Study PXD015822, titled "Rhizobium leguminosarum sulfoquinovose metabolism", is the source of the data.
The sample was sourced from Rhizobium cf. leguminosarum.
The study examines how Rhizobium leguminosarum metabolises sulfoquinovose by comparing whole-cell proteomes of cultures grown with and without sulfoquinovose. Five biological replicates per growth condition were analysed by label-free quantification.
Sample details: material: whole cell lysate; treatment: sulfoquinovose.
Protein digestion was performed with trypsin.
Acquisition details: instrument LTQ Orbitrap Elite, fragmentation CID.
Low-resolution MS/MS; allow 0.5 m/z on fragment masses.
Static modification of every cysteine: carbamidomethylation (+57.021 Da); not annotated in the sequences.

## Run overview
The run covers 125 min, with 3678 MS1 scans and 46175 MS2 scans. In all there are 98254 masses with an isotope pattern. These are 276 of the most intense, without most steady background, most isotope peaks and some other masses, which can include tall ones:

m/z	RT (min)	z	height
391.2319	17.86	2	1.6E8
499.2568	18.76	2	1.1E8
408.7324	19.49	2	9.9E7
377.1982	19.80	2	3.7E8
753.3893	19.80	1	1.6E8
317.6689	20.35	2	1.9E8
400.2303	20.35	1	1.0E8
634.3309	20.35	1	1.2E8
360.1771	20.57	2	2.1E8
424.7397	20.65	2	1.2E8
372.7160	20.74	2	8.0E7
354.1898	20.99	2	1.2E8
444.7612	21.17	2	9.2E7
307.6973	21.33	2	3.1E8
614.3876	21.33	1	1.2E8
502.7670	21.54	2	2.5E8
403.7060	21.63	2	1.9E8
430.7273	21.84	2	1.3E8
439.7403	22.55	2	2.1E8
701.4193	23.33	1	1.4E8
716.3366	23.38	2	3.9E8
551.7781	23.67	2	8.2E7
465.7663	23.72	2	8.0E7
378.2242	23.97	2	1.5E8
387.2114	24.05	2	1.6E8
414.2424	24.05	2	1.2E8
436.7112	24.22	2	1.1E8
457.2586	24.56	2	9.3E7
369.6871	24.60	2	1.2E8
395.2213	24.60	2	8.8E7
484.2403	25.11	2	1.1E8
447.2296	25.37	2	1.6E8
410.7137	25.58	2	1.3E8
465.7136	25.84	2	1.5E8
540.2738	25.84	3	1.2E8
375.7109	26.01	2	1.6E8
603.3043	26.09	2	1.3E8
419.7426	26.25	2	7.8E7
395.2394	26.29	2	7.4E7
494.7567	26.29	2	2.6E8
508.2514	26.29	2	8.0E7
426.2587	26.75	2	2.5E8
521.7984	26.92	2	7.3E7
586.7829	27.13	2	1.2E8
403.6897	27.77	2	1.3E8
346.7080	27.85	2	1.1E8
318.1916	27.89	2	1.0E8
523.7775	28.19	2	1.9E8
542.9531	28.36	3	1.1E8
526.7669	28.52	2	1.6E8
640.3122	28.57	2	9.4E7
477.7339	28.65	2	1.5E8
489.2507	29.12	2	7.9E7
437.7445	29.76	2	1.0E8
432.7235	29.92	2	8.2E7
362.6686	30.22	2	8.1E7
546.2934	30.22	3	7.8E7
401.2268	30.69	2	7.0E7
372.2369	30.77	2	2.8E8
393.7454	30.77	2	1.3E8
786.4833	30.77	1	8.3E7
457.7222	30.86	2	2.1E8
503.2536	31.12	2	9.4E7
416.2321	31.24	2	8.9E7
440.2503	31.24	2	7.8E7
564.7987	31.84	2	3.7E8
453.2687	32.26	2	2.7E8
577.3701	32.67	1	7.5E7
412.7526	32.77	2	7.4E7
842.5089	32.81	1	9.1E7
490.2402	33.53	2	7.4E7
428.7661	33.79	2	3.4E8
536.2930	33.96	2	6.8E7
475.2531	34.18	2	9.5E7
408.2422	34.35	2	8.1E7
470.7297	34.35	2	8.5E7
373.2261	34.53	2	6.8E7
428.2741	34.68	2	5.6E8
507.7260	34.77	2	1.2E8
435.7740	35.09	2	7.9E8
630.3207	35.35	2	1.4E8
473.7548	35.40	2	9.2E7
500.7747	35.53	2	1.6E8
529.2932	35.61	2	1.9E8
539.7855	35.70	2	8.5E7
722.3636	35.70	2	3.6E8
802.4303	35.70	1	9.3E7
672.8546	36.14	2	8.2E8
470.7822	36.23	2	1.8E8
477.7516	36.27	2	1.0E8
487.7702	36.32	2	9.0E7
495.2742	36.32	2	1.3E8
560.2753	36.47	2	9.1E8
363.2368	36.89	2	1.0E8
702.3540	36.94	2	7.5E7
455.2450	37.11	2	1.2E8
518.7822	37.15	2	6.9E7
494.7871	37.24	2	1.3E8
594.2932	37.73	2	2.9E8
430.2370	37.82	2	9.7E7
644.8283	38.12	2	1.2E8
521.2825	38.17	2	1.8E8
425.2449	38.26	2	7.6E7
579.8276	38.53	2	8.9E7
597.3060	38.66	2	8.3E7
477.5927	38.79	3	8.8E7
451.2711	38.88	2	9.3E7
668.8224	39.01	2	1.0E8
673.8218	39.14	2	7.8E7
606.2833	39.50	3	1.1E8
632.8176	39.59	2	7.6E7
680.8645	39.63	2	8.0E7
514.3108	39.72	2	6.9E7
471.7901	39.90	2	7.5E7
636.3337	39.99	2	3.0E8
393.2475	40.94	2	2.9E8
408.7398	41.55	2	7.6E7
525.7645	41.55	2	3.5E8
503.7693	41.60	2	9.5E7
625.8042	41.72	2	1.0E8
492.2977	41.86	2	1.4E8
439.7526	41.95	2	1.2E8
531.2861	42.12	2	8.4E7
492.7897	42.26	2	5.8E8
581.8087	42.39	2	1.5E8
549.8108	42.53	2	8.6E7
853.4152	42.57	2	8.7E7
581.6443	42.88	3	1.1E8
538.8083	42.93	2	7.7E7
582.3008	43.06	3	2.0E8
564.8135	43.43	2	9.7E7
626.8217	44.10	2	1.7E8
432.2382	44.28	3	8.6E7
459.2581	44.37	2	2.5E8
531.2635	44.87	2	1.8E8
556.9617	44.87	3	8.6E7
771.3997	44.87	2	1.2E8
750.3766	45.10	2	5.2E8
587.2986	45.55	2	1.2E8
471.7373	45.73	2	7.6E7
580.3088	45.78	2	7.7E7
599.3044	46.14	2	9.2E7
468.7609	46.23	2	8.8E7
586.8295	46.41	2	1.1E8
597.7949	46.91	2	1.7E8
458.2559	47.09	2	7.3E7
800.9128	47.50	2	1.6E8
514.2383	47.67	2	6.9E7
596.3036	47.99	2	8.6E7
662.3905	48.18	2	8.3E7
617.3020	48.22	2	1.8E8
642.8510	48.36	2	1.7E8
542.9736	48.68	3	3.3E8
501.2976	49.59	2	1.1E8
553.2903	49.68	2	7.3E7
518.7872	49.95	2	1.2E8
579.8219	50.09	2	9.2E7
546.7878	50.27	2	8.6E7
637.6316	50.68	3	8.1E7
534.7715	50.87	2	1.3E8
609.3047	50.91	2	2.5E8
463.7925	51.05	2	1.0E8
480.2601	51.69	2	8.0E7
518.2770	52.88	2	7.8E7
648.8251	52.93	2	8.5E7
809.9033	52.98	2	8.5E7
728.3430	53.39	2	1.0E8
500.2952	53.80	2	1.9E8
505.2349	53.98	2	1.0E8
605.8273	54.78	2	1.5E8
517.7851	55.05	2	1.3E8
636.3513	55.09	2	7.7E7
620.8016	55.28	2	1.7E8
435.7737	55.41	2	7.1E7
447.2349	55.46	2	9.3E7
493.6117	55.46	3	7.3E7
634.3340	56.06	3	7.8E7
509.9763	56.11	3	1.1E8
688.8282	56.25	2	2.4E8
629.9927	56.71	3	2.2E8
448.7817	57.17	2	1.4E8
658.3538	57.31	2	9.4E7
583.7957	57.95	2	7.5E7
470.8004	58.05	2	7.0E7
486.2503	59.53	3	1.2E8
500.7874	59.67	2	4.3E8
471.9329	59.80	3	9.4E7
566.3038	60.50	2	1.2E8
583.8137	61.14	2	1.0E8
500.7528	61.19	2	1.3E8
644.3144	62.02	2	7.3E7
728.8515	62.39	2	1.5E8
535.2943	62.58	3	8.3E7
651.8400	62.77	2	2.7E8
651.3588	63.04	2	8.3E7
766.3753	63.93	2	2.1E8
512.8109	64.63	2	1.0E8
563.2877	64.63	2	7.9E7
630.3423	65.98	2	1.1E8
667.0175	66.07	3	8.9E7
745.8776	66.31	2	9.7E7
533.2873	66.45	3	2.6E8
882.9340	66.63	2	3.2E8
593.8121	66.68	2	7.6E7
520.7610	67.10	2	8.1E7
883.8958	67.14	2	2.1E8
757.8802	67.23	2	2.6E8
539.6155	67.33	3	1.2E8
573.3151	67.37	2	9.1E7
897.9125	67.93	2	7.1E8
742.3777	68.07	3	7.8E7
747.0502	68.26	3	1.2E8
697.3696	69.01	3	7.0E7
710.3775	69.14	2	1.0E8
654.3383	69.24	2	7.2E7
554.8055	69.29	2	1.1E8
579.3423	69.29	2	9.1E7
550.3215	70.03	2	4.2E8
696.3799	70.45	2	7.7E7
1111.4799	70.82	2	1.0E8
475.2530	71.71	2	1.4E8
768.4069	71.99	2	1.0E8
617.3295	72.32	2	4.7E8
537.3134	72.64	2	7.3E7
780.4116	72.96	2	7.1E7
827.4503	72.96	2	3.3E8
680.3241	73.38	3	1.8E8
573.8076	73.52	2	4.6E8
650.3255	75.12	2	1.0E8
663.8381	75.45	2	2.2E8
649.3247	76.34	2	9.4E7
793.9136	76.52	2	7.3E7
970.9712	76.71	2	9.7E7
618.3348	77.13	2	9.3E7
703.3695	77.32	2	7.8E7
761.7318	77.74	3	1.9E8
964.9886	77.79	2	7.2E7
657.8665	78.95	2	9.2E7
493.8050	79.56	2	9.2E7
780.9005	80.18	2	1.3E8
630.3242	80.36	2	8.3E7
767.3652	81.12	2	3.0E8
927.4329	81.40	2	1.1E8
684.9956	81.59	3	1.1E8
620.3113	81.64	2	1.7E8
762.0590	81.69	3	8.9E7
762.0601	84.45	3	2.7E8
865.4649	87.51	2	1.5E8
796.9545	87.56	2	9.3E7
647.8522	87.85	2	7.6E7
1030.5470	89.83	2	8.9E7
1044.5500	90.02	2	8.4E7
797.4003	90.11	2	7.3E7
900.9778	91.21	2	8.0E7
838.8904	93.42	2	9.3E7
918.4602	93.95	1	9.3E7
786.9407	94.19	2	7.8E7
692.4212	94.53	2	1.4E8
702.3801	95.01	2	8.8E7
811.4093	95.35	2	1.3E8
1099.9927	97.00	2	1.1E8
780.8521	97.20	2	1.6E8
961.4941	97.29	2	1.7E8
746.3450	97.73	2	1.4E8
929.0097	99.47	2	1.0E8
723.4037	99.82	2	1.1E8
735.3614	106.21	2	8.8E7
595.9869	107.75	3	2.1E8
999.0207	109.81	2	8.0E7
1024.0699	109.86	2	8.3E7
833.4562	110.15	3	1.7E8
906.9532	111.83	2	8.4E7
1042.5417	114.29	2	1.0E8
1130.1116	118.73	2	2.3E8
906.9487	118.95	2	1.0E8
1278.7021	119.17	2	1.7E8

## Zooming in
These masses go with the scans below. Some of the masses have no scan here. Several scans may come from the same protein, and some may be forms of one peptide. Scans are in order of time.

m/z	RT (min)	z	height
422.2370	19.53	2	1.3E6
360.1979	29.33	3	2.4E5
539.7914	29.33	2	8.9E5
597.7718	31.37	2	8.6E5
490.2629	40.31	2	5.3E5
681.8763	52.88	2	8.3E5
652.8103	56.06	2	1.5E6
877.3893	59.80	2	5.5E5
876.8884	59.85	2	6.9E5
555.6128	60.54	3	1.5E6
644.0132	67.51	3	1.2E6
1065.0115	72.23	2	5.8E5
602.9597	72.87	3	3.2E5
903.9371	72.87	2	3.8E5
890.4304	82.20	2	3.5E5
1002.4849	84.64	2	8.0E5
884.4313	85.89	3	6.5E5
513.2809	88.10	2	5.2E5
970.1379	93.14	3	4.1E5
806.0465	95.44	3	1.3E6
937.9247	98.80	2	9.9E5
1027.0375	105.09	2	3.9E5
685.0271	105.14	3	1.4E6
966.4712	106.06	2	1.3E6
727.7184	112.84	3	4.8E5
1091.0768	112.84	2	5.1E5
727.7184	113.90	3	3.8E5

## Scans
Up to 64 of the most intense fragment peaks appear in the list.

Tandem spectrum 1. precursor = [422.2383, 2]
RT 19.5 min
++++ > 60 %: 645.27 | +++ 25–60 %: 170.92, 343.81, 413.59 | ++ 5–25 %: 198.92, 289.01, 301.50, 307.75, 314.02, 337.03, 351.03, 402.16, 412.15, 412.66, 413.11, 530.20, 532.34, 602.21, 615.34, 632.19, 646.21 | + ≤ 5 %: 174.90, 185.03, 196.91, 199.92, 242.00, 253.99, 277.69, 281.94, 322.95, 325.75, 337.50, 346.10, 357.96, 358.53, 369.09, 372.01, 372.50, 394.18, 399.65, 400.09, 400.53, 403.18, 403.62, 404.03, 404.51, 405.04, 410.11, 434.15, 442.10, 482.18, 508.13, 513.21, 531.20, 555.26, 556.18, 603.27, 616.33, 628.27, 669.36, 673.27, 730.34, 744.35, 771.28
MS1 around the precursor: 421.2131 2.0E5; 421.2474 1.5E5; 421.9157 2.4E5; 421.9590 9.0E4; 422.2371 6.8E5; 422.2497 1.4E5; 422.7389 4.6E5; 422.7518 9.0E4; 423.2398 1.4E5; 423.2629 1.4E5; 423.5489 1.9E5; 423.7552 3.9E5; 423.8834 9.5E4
Matched peaks:
ion	m/z
y1	174.90
y2	289.01
y3	402.16
y4	530.20
y5	645.27
y6	744.35
b2	198.92
b4	442.10
b5	555.26
y5-NH3	628.27
a2	170.92
y4 iso1	531.20
b5 iso1	556.18
y5 iso1	646.21
Shortlist:
  VVDQINR, 99%

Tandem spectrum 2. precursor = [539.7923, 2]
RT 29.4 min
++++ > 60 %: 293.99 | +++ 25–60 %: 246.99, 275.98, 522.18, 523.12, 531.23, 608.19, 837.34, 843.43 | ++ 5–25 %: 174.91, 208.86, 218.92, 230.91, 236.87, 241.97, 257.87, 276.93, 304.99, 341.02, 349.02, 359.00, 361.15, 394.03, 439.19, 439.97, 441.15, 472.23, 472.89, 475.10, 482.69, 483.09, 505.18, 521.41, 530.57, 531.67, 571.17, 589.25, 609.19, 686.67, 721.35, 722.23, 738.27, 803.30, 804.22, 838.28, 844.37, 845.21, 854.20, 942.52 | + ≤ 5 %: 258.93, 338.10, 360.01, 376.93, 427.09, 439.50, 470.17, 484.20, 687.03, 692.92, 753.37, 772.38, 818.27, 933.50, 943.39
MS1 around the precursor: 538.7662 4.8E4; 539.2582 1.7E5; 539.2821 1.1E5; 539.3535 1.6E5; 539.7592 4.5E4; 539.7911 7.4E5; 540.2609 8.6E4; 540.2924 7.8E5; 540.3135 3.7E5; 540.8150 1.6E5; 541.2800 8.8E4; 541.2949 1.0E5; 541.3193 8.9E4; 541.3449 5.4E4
Matched peaks:
ion	m/z
y2	275.98
y5++	304.99
y6	738.27
y7	837.34
y8++	483.09
b2	241.97
b3	341.02
b4	470.17
b7	803.30
a5	589.25
precursor-H2O++	530.57
b7 iso1	804.22
y7 iso1	838.28
Shortlist:
  IKVEFADEK, 95%

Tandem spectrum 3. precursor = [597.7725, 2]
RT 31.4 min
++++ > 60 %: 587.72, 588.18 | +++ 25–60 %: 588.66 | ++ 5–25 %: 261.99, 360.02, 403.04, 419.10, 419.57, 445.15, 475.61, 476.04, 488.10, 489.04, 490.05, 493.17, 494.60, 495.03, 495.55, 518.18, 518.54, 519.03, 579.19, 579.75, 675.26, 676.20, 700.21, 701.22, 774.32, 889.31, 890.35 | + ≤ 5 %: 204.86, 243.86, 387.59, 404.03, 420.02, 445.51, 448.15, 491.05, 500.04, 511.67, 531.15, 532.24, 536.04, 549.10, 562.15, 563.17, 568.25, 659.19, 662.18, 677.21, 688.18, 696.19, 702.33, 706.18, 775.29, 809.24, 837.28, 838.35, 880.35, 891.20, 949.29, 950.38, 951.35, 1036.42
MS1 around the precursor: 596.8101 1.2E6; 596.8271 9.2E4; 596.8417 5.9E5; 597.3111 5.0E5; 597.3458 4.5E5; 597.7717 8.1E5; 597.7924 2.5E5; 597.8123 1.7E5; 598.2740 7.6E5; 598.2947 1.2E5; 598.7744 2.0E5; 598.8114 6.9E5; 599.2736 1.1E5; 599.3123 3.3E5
Matched peaks:
ion	m/z
y3	360.02
y4	489.04
y5	588.18
y6	659.19
y7	774.32
y8	889.31
y9	1036.42
y9++	518.54
b5	536.04
b7	706.18
b4-H2O	403.04
b5-H2O	518.18
b7-H2O	688.18
a6	579.19
b4-H2O iso1	404.03
y4 iso1	490.05
y7 iso1	775.29
y8 iso1	890.35
Shortlist:
  ASFDDAVEANR, 99%

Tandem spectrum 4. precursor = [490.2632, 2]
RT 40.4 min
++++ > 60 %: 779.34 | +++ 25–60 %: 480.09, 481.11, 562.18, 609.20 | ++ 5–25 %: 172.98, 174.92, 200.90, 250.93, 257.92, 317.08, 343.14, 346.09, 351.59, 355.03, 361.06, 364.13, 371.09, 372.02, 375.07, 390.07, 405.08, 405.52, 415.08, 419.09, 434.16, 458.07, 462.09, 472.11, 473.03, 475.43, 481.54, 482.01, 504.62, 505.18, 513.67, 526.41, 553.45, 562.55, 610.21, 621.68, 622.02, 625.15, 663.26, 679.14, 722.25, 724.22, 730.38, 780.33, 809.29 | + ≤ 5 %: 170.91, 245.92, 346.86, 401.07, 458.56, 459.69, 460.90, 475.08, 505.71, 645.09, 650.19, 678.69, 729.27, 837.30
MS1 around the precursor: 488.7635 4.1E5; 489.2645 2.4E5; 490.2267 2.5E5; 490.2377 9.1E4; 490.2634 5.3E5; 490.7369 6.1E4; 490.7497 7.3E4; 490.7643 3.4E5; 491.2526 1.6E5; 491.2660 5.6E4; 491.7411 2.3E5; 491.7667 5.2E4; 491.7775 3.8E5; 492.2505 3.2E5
Matched peaks:
ion	m/z
y1	174.92
y2	245.92
y3	317.08
y4	480.09
y5	609.20
y6	722.25
y7	779.34
y7++	390.07
b2	200.90
b3	257.92
b4	371.09
b6	663.26
y4-H2O	462.09
a2	172.98
a4	343.14
a5	472.11
precursor-H2O++	481.11
y5 iso1	610.21
y7 iso1	780.33
Shortlist:
  SLGLEYAAR, 99%

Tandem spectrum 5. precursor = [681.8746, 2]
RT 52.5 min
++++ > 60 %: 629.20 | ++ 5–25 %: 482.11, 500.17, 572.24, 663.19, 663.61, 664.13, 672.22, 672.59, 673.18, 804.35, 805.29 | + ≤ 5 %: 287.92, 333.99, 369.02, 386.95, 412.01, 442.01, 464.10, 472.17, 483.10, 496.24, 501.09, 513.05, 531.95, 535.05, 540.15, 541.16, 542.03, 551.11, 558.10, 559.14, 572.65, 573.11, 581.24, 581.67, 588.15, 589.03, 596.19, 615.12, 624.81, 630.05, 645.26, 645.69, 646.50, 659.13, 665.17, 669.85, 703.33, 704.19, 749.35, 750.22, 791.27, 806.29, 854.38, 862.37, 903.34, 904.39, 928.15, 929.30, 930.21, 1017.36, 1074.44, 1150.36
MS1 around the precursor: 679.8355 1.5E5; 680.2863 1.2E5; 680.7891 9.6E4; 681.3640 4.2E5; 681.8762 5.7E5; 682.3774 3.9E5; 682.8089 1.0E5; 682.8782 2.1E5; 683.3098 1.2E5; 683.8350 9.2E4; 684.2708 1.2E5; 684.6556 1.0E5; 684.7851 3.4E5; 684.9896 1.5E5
Matched peaks: no ion series assigned
Shortlist: no reliable match

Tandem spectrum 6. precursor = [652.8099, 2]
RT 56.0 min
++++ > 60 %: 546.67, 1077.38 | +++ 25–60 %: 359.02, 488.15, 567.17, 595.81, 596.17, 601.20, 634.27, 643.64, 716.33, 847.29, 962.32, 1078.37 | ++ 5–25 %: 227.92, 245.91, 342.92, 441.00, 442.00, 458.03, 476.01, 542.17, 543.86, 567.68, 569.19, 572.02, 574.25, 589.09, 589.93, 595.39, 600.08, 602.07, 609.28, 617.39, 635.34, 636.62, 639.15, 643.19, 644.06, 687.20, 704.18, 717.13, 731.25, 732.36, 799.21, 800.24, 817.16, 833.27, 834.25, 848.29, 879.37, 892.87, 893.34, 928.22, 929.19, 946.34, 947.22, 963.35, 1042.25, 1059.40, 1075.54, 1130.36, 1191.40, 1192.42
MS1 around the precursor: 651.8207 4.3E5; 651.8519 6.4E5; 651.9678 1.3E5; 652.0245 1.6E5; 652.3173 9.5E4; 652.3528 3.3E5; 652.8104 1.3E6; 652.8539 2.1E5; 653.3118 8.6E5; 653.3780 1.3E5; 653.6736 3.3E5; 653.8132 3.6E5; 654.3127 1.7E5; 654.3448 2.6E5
Matched peaks:
ion	m/z
y2	245.91
y3	359.02
y4	488.15
y5	601.20
y6	716.33
y7	847.29
y8	962.32
y9	1077.38
y10	1191.40
y10++	596.17
b2	227.92
b3	342.92
b4	458.03
b5	589.09
b6	704.18
b7	817.16
b8	946.34
b10	1130.36
b4-NH3	441.00
b5-NH3	572.02
b6-NH3	687.20
b7-H2O	799.21
b7-NH3	800.24
b8-H2O	928.22
b8-NH3	929.19
b9-NH3	1042.25
b9 or y9-H2O	1059.40
precursor-H2O++	643.64
b5 iso1	589.93
y5 iso1	602.07
y6 iso1	717.13
y7 iso1	848.29
b8 iso1	947.22
y8 iso1	963.35
y9 iso1	1078.37
y10 iso1	1192.42
Shortlist:
  INDDMDLEIAR, 99%

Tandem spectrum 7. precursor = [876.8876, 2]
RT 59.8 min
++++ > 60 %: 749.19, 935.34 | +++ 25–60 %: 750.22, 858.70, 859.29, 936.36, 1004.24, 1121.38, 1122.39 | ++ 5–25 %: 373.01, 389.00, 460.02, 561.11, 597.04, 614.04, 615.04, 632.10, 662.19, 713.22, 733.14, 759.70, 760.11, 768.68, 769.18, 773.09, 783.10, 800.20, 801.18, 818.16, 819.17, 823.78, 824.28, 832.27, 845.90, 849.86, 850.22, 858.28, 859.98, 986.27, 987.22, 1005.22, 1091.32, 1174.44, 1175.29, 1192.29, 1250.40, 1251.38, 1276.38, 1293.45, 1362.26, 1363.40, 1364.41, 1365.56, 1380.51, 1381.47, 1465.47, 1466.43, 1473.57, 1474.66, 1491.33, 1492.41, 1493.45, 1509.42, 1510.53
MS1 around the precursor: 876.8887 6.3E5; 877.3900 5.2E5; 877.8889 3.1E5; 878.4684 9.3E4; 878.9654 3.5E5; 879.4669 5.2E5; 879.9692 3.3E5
Matched peaks:
ion	m/z
y3	373.01
y4	460.02
y5	561.11
y6	662.19
y7	749.19
y8	935.34
y9	1121.38
y10	1250.40
y11	1364.41
y12	1465.47
y12++	733.14
y13++	768.68
b4	389.00
b6	632.10
b7	818.16
b8	1004.24
b9	1091.32
b10	1192.29
b11	1293.45
b12	1380.51
b13	1509.42
y13-H2O++	759.70
b6-H2O	614.04
b7-H2O	800.20
b7-NH3	801.18
b8-H2O	986.27
b8-NH3	987.22
b10-H2O	1174.44
b10-NH3	1175.29
b11-NH3	1276.38
b12-H2O	1362.26
y7 iso1	750.22
y8 iso1	936.36
b8 iso1	1005.22
y9 iso1	1122.39
y10 iso1	1251.38
y11 iso1	1365.56
b12 iso1	1381.47
y12 iso1	1466.43
b13 iso1	1510.53
Shortlist:
  DTATNEWWSTTSEPK, 99%

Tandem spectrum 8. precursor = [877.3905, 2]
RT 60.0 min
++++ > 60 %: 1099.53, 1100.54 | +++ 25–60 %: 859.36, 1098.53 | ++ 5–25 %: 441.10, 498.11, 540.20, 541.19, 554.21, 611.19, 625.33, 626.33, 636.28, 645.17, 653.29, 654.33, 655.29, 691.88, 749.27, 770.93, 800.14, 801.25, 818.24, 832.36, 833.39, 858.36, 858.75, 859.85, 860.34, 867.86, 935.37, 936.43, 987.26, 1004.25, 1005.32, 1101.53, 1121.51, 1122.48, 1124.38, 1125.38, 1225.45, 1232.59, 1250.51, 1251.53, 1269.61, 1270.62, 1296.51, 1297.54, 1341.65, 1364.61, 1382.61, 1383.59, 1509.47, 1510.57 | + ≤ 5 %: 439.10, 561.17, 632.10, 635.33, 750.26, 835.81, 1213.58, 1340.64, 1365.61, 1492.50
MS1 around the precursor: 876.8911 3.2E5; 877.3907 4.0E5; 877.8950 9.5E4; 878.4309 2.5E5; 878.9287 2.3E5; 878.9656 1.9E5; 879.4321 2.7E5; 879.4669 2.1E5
Matched peaks:
ion	m/z
y5	561.17
y7	749.27
y8	935.37
y9	1121.51
y10	1250.51
y11	1364.61
b6	632.10
b7	818.24
b8	1004.25
b13	1509.47
y6-NH3	645.17
y10-H2O	1232.59
b7-H2O	800.14
b7-NH3	801.25
b8-NH3	987.26
b13-NH3	1492.50
precursor-H2O++	867.86
y7 iso1	750.26
y8 iso1	936.43
y9 iso1	1122.48
y10 iso1	1251.53
y11 iso1	1365.61
b13 iso1	1510.57
Shortlist:
  DTATNEWWSTTSEPK at M+1, 90%

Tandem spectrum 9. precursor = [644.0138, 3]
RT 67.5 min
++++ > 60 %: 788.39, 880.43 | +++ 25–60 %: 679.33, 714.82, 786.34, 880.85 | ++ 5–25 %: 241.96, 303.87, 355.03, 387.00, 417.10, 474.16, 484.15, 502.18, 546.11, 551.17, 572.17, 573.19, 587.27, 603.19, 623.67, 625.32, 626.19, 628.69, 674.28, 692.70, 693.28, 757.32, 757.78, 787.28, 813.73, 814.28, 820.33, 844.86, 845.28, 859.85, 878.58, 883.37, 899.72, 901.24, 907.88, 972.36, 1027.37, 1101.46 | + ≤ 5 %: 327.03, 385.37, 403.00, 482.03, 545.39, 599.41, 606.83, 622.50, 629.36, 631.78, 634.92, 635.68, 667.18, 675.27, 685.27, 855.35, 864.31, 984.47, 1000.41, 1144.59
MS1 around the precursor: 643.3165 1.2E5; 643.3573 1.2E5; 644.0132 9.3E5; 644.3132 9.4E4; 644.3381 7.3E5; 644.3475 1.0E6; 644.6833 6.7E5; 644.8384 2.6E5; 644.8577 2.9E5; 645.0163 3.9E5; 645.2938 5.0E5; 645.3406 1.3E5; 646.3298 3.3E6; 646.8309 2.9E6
Matched peaks:
ion	m/z
y2	303.87
y3	417.10
y4	546.11
y5	674.28
y11++	679.33
y12++	714.82
y13++	788.39
y14++	845.28
y15++	880.43
b3	241.96
b4	355.03
b5	502.18
b6	573.19
b11++	572.17
b12++	628.69
b13++	692.70
b14++	757.78
b15++	813.73
b16++	878.58
b5-H2O	484.15
a5	474.16
y5 iso1	675.27
Shortlist:
  AVALFAPSKEELQEIER, 99%

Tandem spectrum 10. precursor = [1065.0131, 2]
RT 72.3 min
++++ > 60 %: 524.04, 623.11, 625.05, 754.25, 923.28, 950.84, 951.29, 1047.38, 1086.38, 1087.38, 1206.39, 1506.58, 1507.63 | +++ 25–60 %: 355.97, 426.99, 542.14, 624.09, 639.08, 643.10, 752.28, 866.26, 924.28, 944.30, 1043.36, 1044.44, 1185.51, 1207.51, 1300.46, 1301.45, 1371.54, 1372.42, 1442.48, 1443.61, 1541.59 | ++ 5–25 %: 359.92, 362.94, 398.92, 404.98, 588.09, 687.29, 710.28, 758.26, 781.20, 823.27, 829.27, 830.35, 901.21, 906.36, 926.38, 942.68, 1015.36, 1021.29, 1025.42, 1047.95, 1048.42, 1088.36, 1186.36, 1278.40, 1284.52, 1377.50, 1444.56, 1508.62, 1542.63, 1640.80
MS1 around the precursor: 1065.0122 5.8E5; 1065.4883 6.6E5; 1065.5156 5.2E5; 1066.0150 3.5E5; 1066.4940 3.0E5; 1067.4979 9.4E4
Matched peaks:
ion	m/z
y3	362.94
y5	623.11
y6	752.28
y7	866.26
y8	923.28
y9	1086.38
y10	1185.51
y11	1300.46
y12	1371.54
y13	1442.48
y14	1541.59
y15	1640.80
y17++	951.29
b5	588.09
b6	687.29
b7	758.26
b8	829.27
b9	944.30
b10	1043.36
b11	1206.39
b13	1377.50
b14	1506.58
y8-NH3	906.36
b9-H2O	926.38
b10-H2O	1025.42
y5 iso1	624.09
y8 iso1	924.28
b10 iso1	1044.44
y10 iso1	1186.36
b11 iso1	1207.51
y11 iso1	1301.45
y12 iso1	1372.42
y13 iso1	1443.61
b14 iso1	1507.63
y14 iso1	1542.63
Shortlist:
  VEPYVVAADVYGNEPYTSR, 99%

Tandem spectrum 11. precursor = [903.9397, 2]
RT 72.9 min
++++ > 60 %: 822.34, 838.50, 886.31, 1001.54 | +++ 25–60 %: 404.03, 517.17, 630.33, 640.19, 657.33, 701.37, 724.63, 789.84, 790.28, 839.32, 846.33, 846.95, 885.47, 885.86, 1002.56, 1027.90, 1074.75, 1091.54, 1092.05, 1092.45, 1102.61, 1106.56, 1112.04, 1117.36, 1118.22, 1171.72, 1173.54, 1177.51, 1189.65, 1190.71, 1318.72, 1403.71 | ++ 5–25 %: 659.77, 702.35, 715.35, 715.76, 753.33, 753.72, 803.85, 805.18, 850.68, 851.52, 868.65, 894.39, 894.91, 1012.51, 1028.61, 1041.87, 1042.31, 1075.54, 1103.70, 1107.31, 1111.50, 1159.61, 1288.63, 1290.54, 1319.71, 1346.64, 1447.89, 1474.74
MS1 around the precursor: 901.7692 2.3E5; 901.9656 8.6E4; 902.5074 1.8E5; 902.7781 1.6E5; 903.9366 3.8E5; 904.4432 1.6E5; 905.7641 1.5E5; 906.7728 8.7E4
Matched peaks:
ion	m/z
y5	517.17
y6	630.33
y7	701.37
y8	838.50
y9	1001.54
y10	1102.61
y11	1189.65
y12	1318.72
y12++	659.77
y13++	724.63
y14++	789.84
y15++	846.33
b9	1106.56
b10	1177.51
b11	1290.54
b12	1403.71
b13	1474.74
precursor-H2O++	894.91
y7 iso1	702.35
y8 iso1	839.32
y9 iso1	1002.56
y10 iso1	1103.70
y11 iso1	1190.71
y12 iso1	1319.71
Shortlist:
  DLMEESTYHALIAASR, 99%

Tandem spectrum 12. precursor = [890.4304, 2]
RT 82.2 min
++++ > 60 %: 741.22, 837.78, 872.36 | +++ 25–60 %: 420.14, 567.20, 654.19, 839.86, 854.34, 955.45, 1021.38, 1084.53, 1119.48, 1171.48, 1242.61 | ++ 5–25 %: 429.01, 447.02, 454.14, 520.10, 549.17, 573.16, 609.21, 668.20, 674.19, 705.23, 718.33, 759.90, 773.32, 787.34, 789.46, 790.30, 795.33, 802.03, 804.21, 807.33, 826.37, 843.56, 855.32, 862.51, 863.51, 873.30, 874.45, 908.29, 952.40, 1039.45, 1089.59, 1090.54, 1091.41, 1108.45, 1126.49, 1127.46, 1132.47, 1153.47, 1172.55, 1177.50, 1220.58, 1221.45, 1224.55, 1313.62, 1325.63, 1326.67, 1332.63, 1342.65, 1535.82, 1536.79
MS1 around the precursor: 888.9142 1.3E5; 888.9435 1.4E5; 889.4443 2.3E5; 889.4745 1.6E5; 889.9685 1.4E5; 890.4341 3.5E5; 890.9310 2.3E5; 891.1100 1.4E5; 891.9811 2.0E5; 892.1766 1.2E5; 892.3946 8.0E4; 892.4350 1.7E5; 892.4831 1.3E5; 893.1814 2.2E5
Matched peaks:
ion	m/z
y4	420.14
y5	567.20
y6	654.19
y7	741.22
y8	854.34
y9	955.45
y10	1084.53
y11	1171.48
y12	1242.61
y13	1313.62
y16++	839.86
b6	609.21
b10	1039.45
b11	1126.49
y5-H2O	549.17
y11-H2O	1153.47
y12-H2O	1224.55
b5-H2O	520.10
b8-H2O	807.33
b9-H2O	908.29
b10-H2O	1021.38
b11-H2O	1108.45
b13-H2O	1342.65
a7	668.20
b11 iso1	1127.46
y11 iso1	1172.55
Shortlist:
  TAFFAASETLSSFSASR, 99%

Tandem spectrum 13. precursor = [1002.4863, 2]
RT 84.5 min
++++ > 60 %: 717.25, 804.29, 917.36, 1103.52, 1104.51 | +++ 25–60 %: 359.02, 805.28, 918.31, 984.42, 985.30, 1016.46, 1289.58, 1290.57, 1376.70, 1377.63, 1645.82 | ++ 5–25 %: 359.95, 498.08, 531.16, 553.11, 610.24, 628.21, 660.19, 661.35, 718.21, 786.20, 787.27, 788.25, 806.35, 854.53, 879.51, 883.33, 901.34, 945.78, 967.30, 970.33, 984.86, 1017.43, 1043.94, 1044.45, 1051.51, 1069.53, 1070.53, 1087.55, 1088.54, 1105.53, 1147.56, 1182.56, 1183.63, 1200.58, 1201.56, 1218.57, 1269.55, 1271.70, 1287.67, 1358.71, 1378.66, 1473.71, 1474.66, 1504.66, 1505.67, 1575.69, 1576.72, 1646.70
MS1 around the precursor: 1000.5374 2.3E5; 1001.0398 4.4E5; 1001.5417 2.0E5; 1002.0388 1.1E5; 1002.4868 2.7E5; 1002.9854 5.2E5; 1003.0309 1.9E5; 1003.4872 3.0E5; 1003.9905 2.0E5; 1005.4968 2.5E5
Matched peaks:
ion	m/z
y3	359.02
y5	531.16
y6	660.19
y7	717.25
y8	804.29
y9	917.36
y10	1016.46
y11	1103.52
y12	1289.58
y13	1376.70
y14	1504.66
y15	1575.69
y15++	788.25
y18++	945.78
b6	628.21
b8	901.34
b10	1087.55
b11	1200.58
b12	1287.67
b14	1473.71
b16	1645.82
y8-H2O	786.20
y17-H2O++	879.51
b6-H2O	610.24
b8-H2O	883.33
b9-H2O	970.33
b10-H2O	1069.53
b11-H2O	1182.56
b11-NH3	1183.63
b12-H2O	1269.55
y3 iso1	359.95
y7 iso1	718.21
y8 iso1	805.28
y9 iso1	918.31
y10 iso1	1017.43
b10-H2O iso1	1070.53
b10 iso1	1088.54
y11 iso1	1104.51
b11 iso1	1201.56
y12 iso1	1290.57
y13 iso1	1377.63
b14 iso1	1474.66
y14 iso1	1505.67
y15 iso1	1576.72
b16 iso1	1646.70
Shortlist:
  IDSIAQSWSVLSGEGDPSR, 99%

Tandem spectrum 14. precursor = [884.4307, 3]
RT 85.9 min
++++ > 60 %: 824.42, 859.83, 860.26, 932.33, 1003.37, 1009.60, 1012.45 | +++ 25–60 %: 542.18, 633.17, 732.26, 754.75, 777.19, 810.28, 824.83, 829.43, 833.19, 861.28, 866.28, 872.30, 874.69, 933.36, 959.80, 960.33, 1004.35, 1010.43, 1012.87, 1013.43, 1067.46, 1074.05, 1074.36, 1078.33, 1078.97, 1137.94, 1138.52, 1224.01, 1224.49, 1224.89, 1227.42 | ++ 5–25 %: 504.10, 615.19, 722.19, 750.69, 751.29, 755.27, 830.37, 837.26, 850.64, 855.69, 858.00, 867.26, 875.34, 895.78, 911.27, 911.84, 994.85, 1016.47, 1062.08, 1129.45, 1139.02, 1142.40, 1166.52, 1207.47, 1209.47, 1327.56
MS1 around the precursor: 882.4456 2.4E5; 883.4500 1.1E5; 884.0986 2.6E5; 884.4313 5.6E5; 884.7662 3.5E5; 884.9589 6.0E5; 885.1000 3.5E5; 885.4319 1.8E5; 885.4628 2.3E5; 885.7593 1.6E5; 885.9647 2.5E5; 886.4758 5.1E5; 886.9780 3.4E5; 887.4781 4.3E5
Matched peaks:
ion	m/z
y5	504.10
y6	633.17
y7	732.26
y8	861.28
y9	932.33
y10	1003.37
y12	1207.47
y14++	754.75
y17++	911.27
b7	829.43
b10	1142.40
b12++	722.19
b13++	750.69
b14++	824.42
b15++	859.83
b17++	960.33
b18++	1009.60
b19++	1074.36
b21++	1166.52
b22++	1224.49
y6-H2O	615.19
y15-H2O++	810.28
y21++ or b20++	1137.94
b7 iso1	830.37
y9 iso1	933.36
y10 iso1	1004.35
Shortlist:
  LYVRPSLPSEWDGFAAEVEQGDGK at M+1, 80%
  LYVRPSLPSEWDGFAAEVEQGGDK at M+1, 15%

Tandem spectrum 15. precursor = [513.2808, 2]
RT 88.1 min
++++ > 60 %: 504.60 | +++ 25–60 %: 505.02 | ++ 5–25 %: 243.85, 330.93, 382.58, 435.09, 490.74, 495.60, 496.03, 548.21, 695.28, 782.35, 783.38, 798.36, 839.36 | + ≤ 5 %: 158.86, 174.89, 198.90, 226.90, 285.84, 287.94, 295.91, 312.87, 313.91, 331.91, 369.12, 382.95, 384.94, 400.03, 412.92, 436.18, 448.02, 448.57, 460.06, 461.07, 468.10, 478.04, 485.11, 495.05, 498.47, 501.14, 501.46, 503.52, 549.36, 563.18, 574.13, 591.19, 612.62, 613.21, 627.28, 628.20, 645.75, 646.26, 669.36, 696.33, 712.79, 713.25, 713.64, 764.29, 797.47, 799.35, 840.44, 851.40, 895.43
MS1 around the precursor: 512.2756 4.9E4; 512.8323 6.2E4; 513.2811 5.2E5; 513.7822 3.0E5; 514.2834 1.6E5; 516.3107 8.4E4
Matched peaks:
ion	m/z
y3	435.09
y4	548.21
y5	695.28
y6	782.35
y7	839.36
b2	243.85
b3	330.93
b4	478.04
b5	591.19
y6-H2O	764.29
b4-H2O	460.06
precursor-H2O++	504.60
precursor-NH3++	505.02
y3 iso1	436.18
y4 iso1	549.36
y5 iso1	696.33
y6 iso1	783.38
y7 iso1	840.44
Shortlist:
  WGSFIFLR, 99%

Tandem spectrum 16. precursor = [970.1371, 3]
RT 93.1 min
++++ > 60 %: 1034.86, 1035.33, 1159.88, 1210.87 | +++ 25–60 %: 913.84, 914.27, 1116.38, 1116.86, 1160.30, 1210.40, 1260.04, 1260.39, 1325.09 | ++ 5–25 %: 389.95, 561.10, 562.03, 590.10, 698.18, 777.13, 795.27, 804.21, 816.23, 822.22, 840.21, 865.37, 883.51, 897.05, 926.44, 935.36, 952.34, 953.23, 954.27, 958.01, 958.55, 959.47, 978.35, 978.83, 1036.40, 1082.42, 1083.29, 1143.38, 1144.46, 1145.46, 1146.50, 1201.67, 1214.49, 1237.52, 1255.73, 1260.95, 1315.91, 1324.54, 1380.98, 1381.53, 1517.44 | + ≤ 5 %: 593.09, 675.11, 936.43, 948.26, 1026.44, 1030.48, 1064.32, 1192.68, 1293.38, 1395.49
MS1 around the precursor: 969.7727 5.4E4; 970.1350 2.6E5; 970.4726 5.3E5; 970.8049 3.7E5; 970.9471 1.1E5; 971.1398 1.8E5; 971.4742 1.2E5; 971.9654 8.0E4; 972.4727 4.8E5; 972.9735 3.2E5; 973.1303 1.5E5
Matched peaks:
ion	m/z
y5	561.10
y6	698.18
y8	883.51
y11	1214.49
y17++	913.84
y18++	978.35
y19++	1035.33
y20++	1116.86
y21++	1159.88
y22++	1210.87
y23++	1260.39
y24++	1325.09
y25++	1380.98
b3	389.95
b8	953.23
y22-H2O++	1201.67
b7-H2O	822.22
b8-H2O	935.36
y5 iso1	562.03
b8-H2O iso1	936.43
b8 iso1	954.27
Shortlist:
  FIEVTSYLEPVITSDDTDNAHPAFAR, 99%

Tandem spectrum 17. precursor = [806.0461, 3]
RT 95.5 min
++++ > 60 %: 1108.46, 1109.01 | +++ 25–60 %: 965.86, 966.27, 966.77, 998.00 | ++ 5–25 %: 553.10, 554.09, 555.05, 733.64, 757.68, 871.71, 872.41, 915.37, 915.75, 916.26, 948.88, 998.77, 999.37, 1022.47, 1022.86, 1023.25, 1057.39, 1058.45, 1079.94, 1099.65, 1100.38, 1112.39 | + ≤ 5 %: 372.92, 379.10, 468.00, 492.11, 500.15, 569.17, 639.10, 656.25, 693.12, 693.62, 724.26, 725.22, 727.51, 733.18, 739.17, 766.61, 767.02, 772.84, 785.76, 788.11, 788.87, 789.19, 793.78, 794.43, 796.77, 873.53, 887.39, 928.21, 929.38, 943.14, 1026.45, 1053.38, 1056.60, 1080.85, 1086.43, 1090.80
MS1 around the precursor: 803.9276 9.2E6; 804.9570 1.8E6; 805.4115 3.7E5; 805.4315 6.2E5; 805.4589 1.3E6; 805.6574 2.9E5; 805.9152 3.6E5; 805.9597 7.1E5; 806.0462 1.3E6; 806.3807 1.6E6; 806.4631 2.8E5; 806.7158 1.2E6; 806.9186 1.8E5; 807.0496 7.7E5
Matched peaks:
ion	m/z
y9	999.37
y15++	871.71
y16++	915.75
y17++	966.27
y18++	1022.47
y20++	1108.46
y20-H2O++	1099.65
Shortlist:
  TVGDLTSEVECIIATEHDAEAR, 99%

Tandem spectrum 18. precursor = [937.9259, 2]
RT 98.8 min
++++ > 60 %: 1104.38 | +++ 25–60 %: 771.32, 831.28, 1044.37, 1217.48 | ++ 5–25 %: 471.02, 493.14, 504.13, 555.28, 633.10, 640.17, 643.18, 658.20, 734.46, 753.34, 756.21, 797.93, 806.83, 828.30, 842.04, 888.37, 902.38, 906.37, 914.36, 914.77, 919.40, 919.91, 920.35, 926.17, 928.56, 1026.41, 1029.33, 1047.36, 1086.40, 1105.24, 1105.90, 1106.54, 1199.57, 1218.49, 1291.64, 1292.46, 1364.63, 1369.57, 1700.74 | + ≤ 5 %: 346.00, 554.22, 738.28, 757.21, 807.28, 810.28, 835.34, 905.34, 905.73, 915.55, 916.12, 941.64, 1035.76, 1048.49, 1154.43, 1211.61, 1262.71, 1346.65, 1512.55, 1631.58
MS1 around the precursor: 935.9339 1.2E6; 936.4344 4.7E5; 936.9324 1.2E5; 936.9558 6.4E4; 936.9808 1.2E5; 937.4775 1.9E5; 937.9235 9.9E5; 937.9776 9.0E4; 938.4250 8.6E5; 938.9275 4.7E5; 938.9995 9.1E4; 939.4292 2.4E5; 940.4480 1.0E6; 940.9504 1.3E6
Matched peaks:
ion	m/z
y4	504.13
y5	633.10
y7	831.28
y9	1047.36
y10	1104.38
y11	1217.48
y12	1364.63
y13++	756.21
y14++	806.83
b5	658.20
b6	771.32
b7	828.30
b9	1044.37
b15	1700.74
y8-H2O	914.36
y9-H2O	1029.33
y10-H2O	1086.40
y11-H2O	1199.57
y12-H2O	1346.65
b3-H2O	346.00
b4-H2O	493.14
b5-H2O	640.17
b6-H2O	753.34
b7-H2O	810.28
b9-H2O	1026.41
y9 iso1	1048.49
y10 iso1	1105.24
y11 iso1	1218.49
Shortlist:
  DFTFFLGDTPTEEEAR, 99%

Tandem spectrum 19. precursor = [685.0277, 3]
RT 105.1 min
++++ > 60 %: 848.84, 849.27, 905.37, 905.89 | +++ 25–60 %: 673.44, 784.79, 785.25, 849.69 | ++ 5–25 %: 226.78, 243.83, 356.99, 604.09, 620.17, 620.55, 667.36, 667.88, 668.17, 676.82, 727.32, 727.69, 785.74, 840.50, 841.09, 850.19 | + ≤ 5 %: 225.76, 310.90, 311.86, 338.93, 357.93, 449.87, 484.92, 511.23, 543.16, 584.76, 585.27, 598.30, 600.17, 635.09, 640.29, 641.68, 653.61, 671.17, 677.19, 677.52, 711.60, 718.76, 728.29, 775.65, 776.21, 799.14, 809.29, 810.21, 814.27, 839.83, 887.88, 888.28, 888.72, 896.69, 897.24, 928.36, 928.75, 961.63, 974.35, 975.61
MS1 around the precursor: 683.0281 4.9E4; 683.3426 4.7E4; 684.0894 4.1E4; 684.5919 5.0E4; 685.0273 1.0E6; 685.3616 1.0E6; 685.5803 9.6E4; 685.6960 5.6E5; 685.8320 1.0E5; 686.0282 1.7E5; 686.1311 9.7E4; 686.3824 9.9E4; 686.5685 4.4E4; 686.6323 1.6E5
Matched peaks:
ion	m/z
y5	543.16
y7	809.29
y9++	511.23
y10++	584.76
y11++	620.17
y12++	676.82
y13++	727.32
y14++	784.79
y15++	848.84
y16++	905.89
b2	243.83
b3	356.99
b5	600.17
b7	814.27
b3 iso1	357.93
Shortlist:
  DQLQDTLAFVLHEPSLAR, 99%

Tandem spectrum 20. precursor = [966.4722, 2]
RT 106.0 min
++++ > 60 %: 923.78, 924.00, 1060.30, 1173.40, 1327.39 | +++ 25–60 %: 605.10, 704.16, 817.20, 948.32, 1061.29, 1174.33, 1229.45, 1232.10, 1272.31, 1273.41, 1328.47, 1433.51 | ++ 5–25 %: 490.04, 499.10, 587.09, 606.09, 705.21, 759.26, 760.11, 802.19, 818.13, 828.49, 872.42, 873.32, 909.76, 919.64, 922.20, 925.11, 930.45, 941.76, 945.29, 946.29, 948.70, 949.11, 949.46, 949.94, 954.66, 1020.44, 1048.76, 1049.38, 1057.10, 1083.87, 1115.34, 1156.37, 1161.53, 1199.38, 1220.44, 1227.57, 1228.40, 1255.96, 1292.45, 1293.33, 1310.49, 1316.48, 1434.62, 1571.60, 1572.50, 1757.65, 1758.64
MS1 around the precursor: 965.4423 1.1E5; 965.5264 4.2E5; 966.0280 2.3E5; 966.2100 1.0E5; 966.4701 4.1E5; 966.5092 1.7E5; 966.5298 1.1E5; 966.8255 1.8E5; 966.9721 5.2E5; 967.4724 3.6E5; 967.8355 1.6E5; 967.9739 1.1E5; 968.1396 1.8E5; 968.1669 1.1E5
Matched peaks:
ion	m/z
y4	490.04
y5	605.10
y6	704.16
y7	817.20
y8	945.29
y9	1060.30
y10	1173.40
b8	759.26
b11	1115.34
b12	1228.40
b13	1327.39
b15	1571.60
b17	1757.65
y10-NH3	1156.37
b13-NH3	1310.49
y5-H2O or y10++	587.09
b9 or y16-H2O++	872.42
y5 iso1	606.09
y6 iso1	705.21
y7 iso1	818.13
y9 iso1	1061.29
y10 iso1	1174.33
b13 iso1	1328.47
b15 iso1	1572.50
Shortlist:
  AVTAMDAVLDQLVDEDAR, 99%

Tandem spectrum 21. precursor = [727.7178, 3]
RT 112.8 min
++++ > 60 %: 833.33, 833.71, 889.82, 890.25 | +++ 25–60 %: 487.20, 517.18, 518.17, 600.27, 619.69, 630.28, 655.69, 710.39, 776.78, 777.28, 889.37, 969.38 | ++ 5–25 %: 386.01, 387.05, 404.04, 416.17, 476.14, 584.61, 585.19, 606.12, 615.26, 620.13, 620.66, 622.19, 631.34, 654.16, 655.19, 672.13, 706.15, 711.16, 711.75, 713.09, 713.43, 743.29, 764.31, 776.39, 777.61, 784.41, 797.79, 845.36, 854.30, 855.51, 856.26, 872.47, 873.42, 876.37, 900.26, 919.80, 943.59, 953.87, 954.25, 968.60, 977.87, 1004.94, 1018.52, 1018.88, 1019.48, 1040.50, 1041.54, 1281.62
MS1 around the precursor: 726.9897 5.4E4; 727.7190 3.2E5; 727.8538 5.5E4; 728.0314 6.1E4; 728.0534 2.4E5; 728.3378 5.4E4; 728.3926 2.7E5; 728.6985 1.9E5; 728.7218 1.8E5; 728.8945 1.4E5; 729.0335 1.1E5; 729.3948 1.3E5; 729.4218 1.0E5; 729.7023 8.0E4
Matched peaks:
ion	m/z
y3	404.04
y4	517.18
y5	630.28
y6	743.29
y7	872.47
y8	943.59
y14++	784.41
b10++	584.61
b11++	619.69
b12++	655.69
b14++	776.78
b15++	833.33
b16++	889.82
b17++	953.87
y5 iso1	631.34
Shortlist:
  ELFHSDPVIEAAELLLQEK, 99%

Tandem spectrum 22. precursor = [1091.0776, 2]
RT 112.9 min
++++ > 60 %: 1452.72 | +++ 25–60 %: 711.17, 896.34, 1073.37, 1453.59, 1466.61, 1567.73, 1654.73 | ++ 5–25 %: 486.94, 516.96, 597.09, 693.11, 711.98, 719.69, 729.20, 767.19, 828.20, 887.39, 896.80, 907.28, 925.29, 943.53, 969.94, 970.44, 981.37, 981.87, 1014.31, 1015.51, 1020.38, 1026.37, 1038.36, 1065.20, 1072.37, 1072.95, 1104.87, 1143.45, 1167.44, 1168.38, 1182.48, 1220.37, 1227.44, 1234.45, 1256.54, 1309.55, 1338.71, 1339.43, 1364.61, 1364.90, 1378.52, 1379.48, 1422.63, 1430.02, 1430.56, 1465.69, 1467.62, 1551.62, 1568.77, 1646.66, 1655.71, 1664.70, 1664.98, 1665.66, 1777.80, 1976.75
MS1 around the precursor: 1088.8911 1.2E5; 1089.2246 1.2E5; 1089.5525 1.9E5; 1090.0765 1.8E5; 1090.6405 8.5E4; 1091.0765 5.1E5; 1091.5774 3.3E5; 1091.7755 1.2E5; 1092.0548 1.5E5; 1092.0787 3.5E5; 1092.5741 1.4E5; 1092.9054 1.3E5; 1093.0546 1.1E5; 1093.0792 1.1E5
Matched peaks:
ion	m/z
y8	943.53
y9	1014.31
y10	1143.45
y11	1256.54
y13	1452.72
y14	1567.73
y15	1654.73
y16++	896.34
y17++	969.94
y18++	1026.37
b6	729.20
b8	925.29
b9	1038.36
b10	1167.44
b12	1309.55
b13++	719.69
b14	1551.62
b15	1664.70
b16	1777.80
y12-NH3	1338.71
y16-H2O++	887.39
b5-NH3	597.09
b6-H2O	711.17
b8-H2O	907.28
b9-H2O	1020.38
b11-H2O	1220.37
b15-H2O	1646.66
b6-H2O iso1	711.98
b10 iso1	1168.38
y13 iso1	1453.59
y14 iso1	1568.77
y15 iso1	1655.71
Shortlist:
  ELFHSDPVIEAAELLLQEK, 99%

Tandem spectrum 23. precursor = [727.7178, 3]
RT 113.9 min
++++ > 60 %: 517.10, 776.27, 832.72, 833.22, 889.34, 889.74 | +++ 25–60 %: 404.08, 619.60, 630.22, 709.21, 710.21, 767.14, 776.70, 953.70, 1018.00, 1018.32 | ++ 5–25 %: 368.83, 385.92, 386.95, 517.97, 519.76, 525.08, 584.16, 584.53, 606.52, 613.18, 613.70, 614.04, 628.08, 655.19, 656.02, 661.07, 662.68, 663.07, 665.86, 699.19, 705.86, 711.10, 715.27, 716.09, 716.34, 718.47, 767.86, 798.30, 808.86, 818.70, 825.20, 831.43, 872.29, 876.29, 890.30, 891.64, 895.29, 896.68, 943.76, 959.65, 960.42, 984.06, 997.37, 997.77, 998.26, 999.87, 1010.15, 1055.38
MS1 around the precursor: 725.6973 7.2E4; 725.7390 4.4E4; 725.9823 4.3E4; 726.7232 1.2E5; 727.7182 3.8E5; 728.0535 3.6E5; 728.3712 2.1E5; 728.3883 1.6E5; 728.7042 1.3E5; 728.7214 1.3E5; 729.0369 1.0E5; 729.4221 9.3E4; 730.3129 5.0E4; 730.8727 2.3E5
Same precursor as scan 21. Recurring here: scan 21's b10++, b11++, b16++, b17++, y3, y4, y5 and y7.
Matched peaks:
ion	m/z
y3	404.08
y4	517.10
y5	630.22
y7	872.29
y16++	896.68
b9++	519.76
b10++	584.16
b11++	619.60
b12++	655.19
b14++	776.27
b15++	832.72
b16++	889.74
b17++	953.70
b18++	1018.00
y4 iso1	517.97
Shortlist:
  ELFHSDPVIEAAELLLQEK, 99%

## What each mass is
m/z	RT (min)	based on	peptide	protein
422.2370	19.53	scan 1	VVDQINR	Protein ndvB (A0A7Y2R1U2)
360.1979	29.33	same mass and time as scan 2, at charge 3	IKVEFADEK	Protein ndvB (A0A7Y2R1U2)
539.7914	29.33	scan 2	IKVEFADEK	Protein ndvB (A0A7Y2R1U2)
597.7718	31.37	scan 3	ASFDDAVEANR	Protein ndvB (A0A7Y2R1U2)
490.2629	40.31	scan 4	SLGLEYAAR	NAD(P)-dependent dehydrogenase (Short-subunit alcohol dehydrogenase family) (A0A7W9ZU92)
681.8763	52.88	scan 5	unknown	-
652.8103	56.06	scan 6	INDDMDLEIAR	Protein ndvB (A0A7Y2R1U2)
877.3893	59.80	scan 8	DTATNEWWSTTSEPK at M+1	Protein ndvB (A0A7Y2R1U2)
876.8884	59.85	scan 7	DTATNEWWSTTSEPK	Protein ndvB (A0A7Y2R1U2)
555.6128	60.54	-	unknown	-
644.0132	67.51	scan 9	AVALFAPSKEELQEIER	Protein ndvB (A0A7Y2R1U2)
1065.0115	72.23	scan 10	VEPYVVAADVYGNEPYTSR	Protein ndvB (A0A7Y2R1U2)
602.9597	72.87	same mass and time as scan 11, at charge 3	DLMEESTYHALIAASR	Protein ndvB (A0A7Y2R1U2)
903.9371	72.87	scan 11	DLMEESTYHALIAASR	Protein ndvB (A0A7Y2R1U2)
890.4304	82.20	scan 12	TAFFAASETLSSFSASR	Protein ndvB (A0A7Y2R1U2)
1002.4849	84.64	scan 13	IDSIAQSWSVLSGEGDPSR	Protein ndvB (A0A7Y2R1U2)
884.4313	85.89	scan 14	LYVRPSLPSEWDGFAAEVEQGDGK at M+1 (uncertain)	Protein ndvB (A0A7Y2R1U2), if the peptide is right
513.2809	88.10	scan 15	WGSFIFLR	Protein ndvB (A0A7Y2R1U2)
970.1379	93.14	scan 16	FIEVTSYLEPVITSDDTDNAHPAFAR	Protein ndvB (A0A7Y2R1U2)
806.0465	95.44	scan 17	TVGDLTSEVECIIATEHDAEAR	Protein ndvB (A0A7Y2R1U2)
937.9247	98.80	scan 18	DFTFFLGDTPTEEEAR	Protein ndvB (A0A7Y2R1U2)
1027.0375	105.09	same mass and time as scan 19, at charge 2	DQLQDTLAFVLHEPSLAR	Protein ndvB (A0A7Y2R1U2)
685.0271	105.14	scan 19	DQLQDTLAFVLHEPSLAR	Protein ndvB (A0A7Y2R1U2)
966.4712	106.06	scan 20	AVTAMDAVLDQLVDEDAR	Protein ndvB (A0A7Y2R1U2)
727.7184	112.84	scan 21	ELFHSDPVIEAAELLLQEK	Protein ndvB (A0A7Y2R1U2)
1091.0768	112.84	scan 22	ELFHSDPVIEAAELLLQEK	Protein ndvB (A0A7Y2R1U2)
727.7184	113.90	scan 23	ELFHSDPVIEAAELLLQEK	Protein ndvB (A0A7Y2R1U2)

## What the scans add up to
- Scans 1, 2, 3, 6, 7, 8, 9, 10, 11, 12, 13, 15, 16, 17, 18, 19, 20, 21, 22 and 23: 17 peptides of Protein ndvB (HLI17_05600, A0A7Y2R1U2, Rhizobium laguerreae). These scans cover residues 1500-1518, 1599-1621, 1628-1636, 1642-1663, 1676-1701, 1902-1912, 1974-1989, 1999-2022, 2249-2265, 2314-2329, 2338-2348, 2401-2418, 2621-2657 and 2734-2752 of its 2839 residues. Scan 14 may belong here too.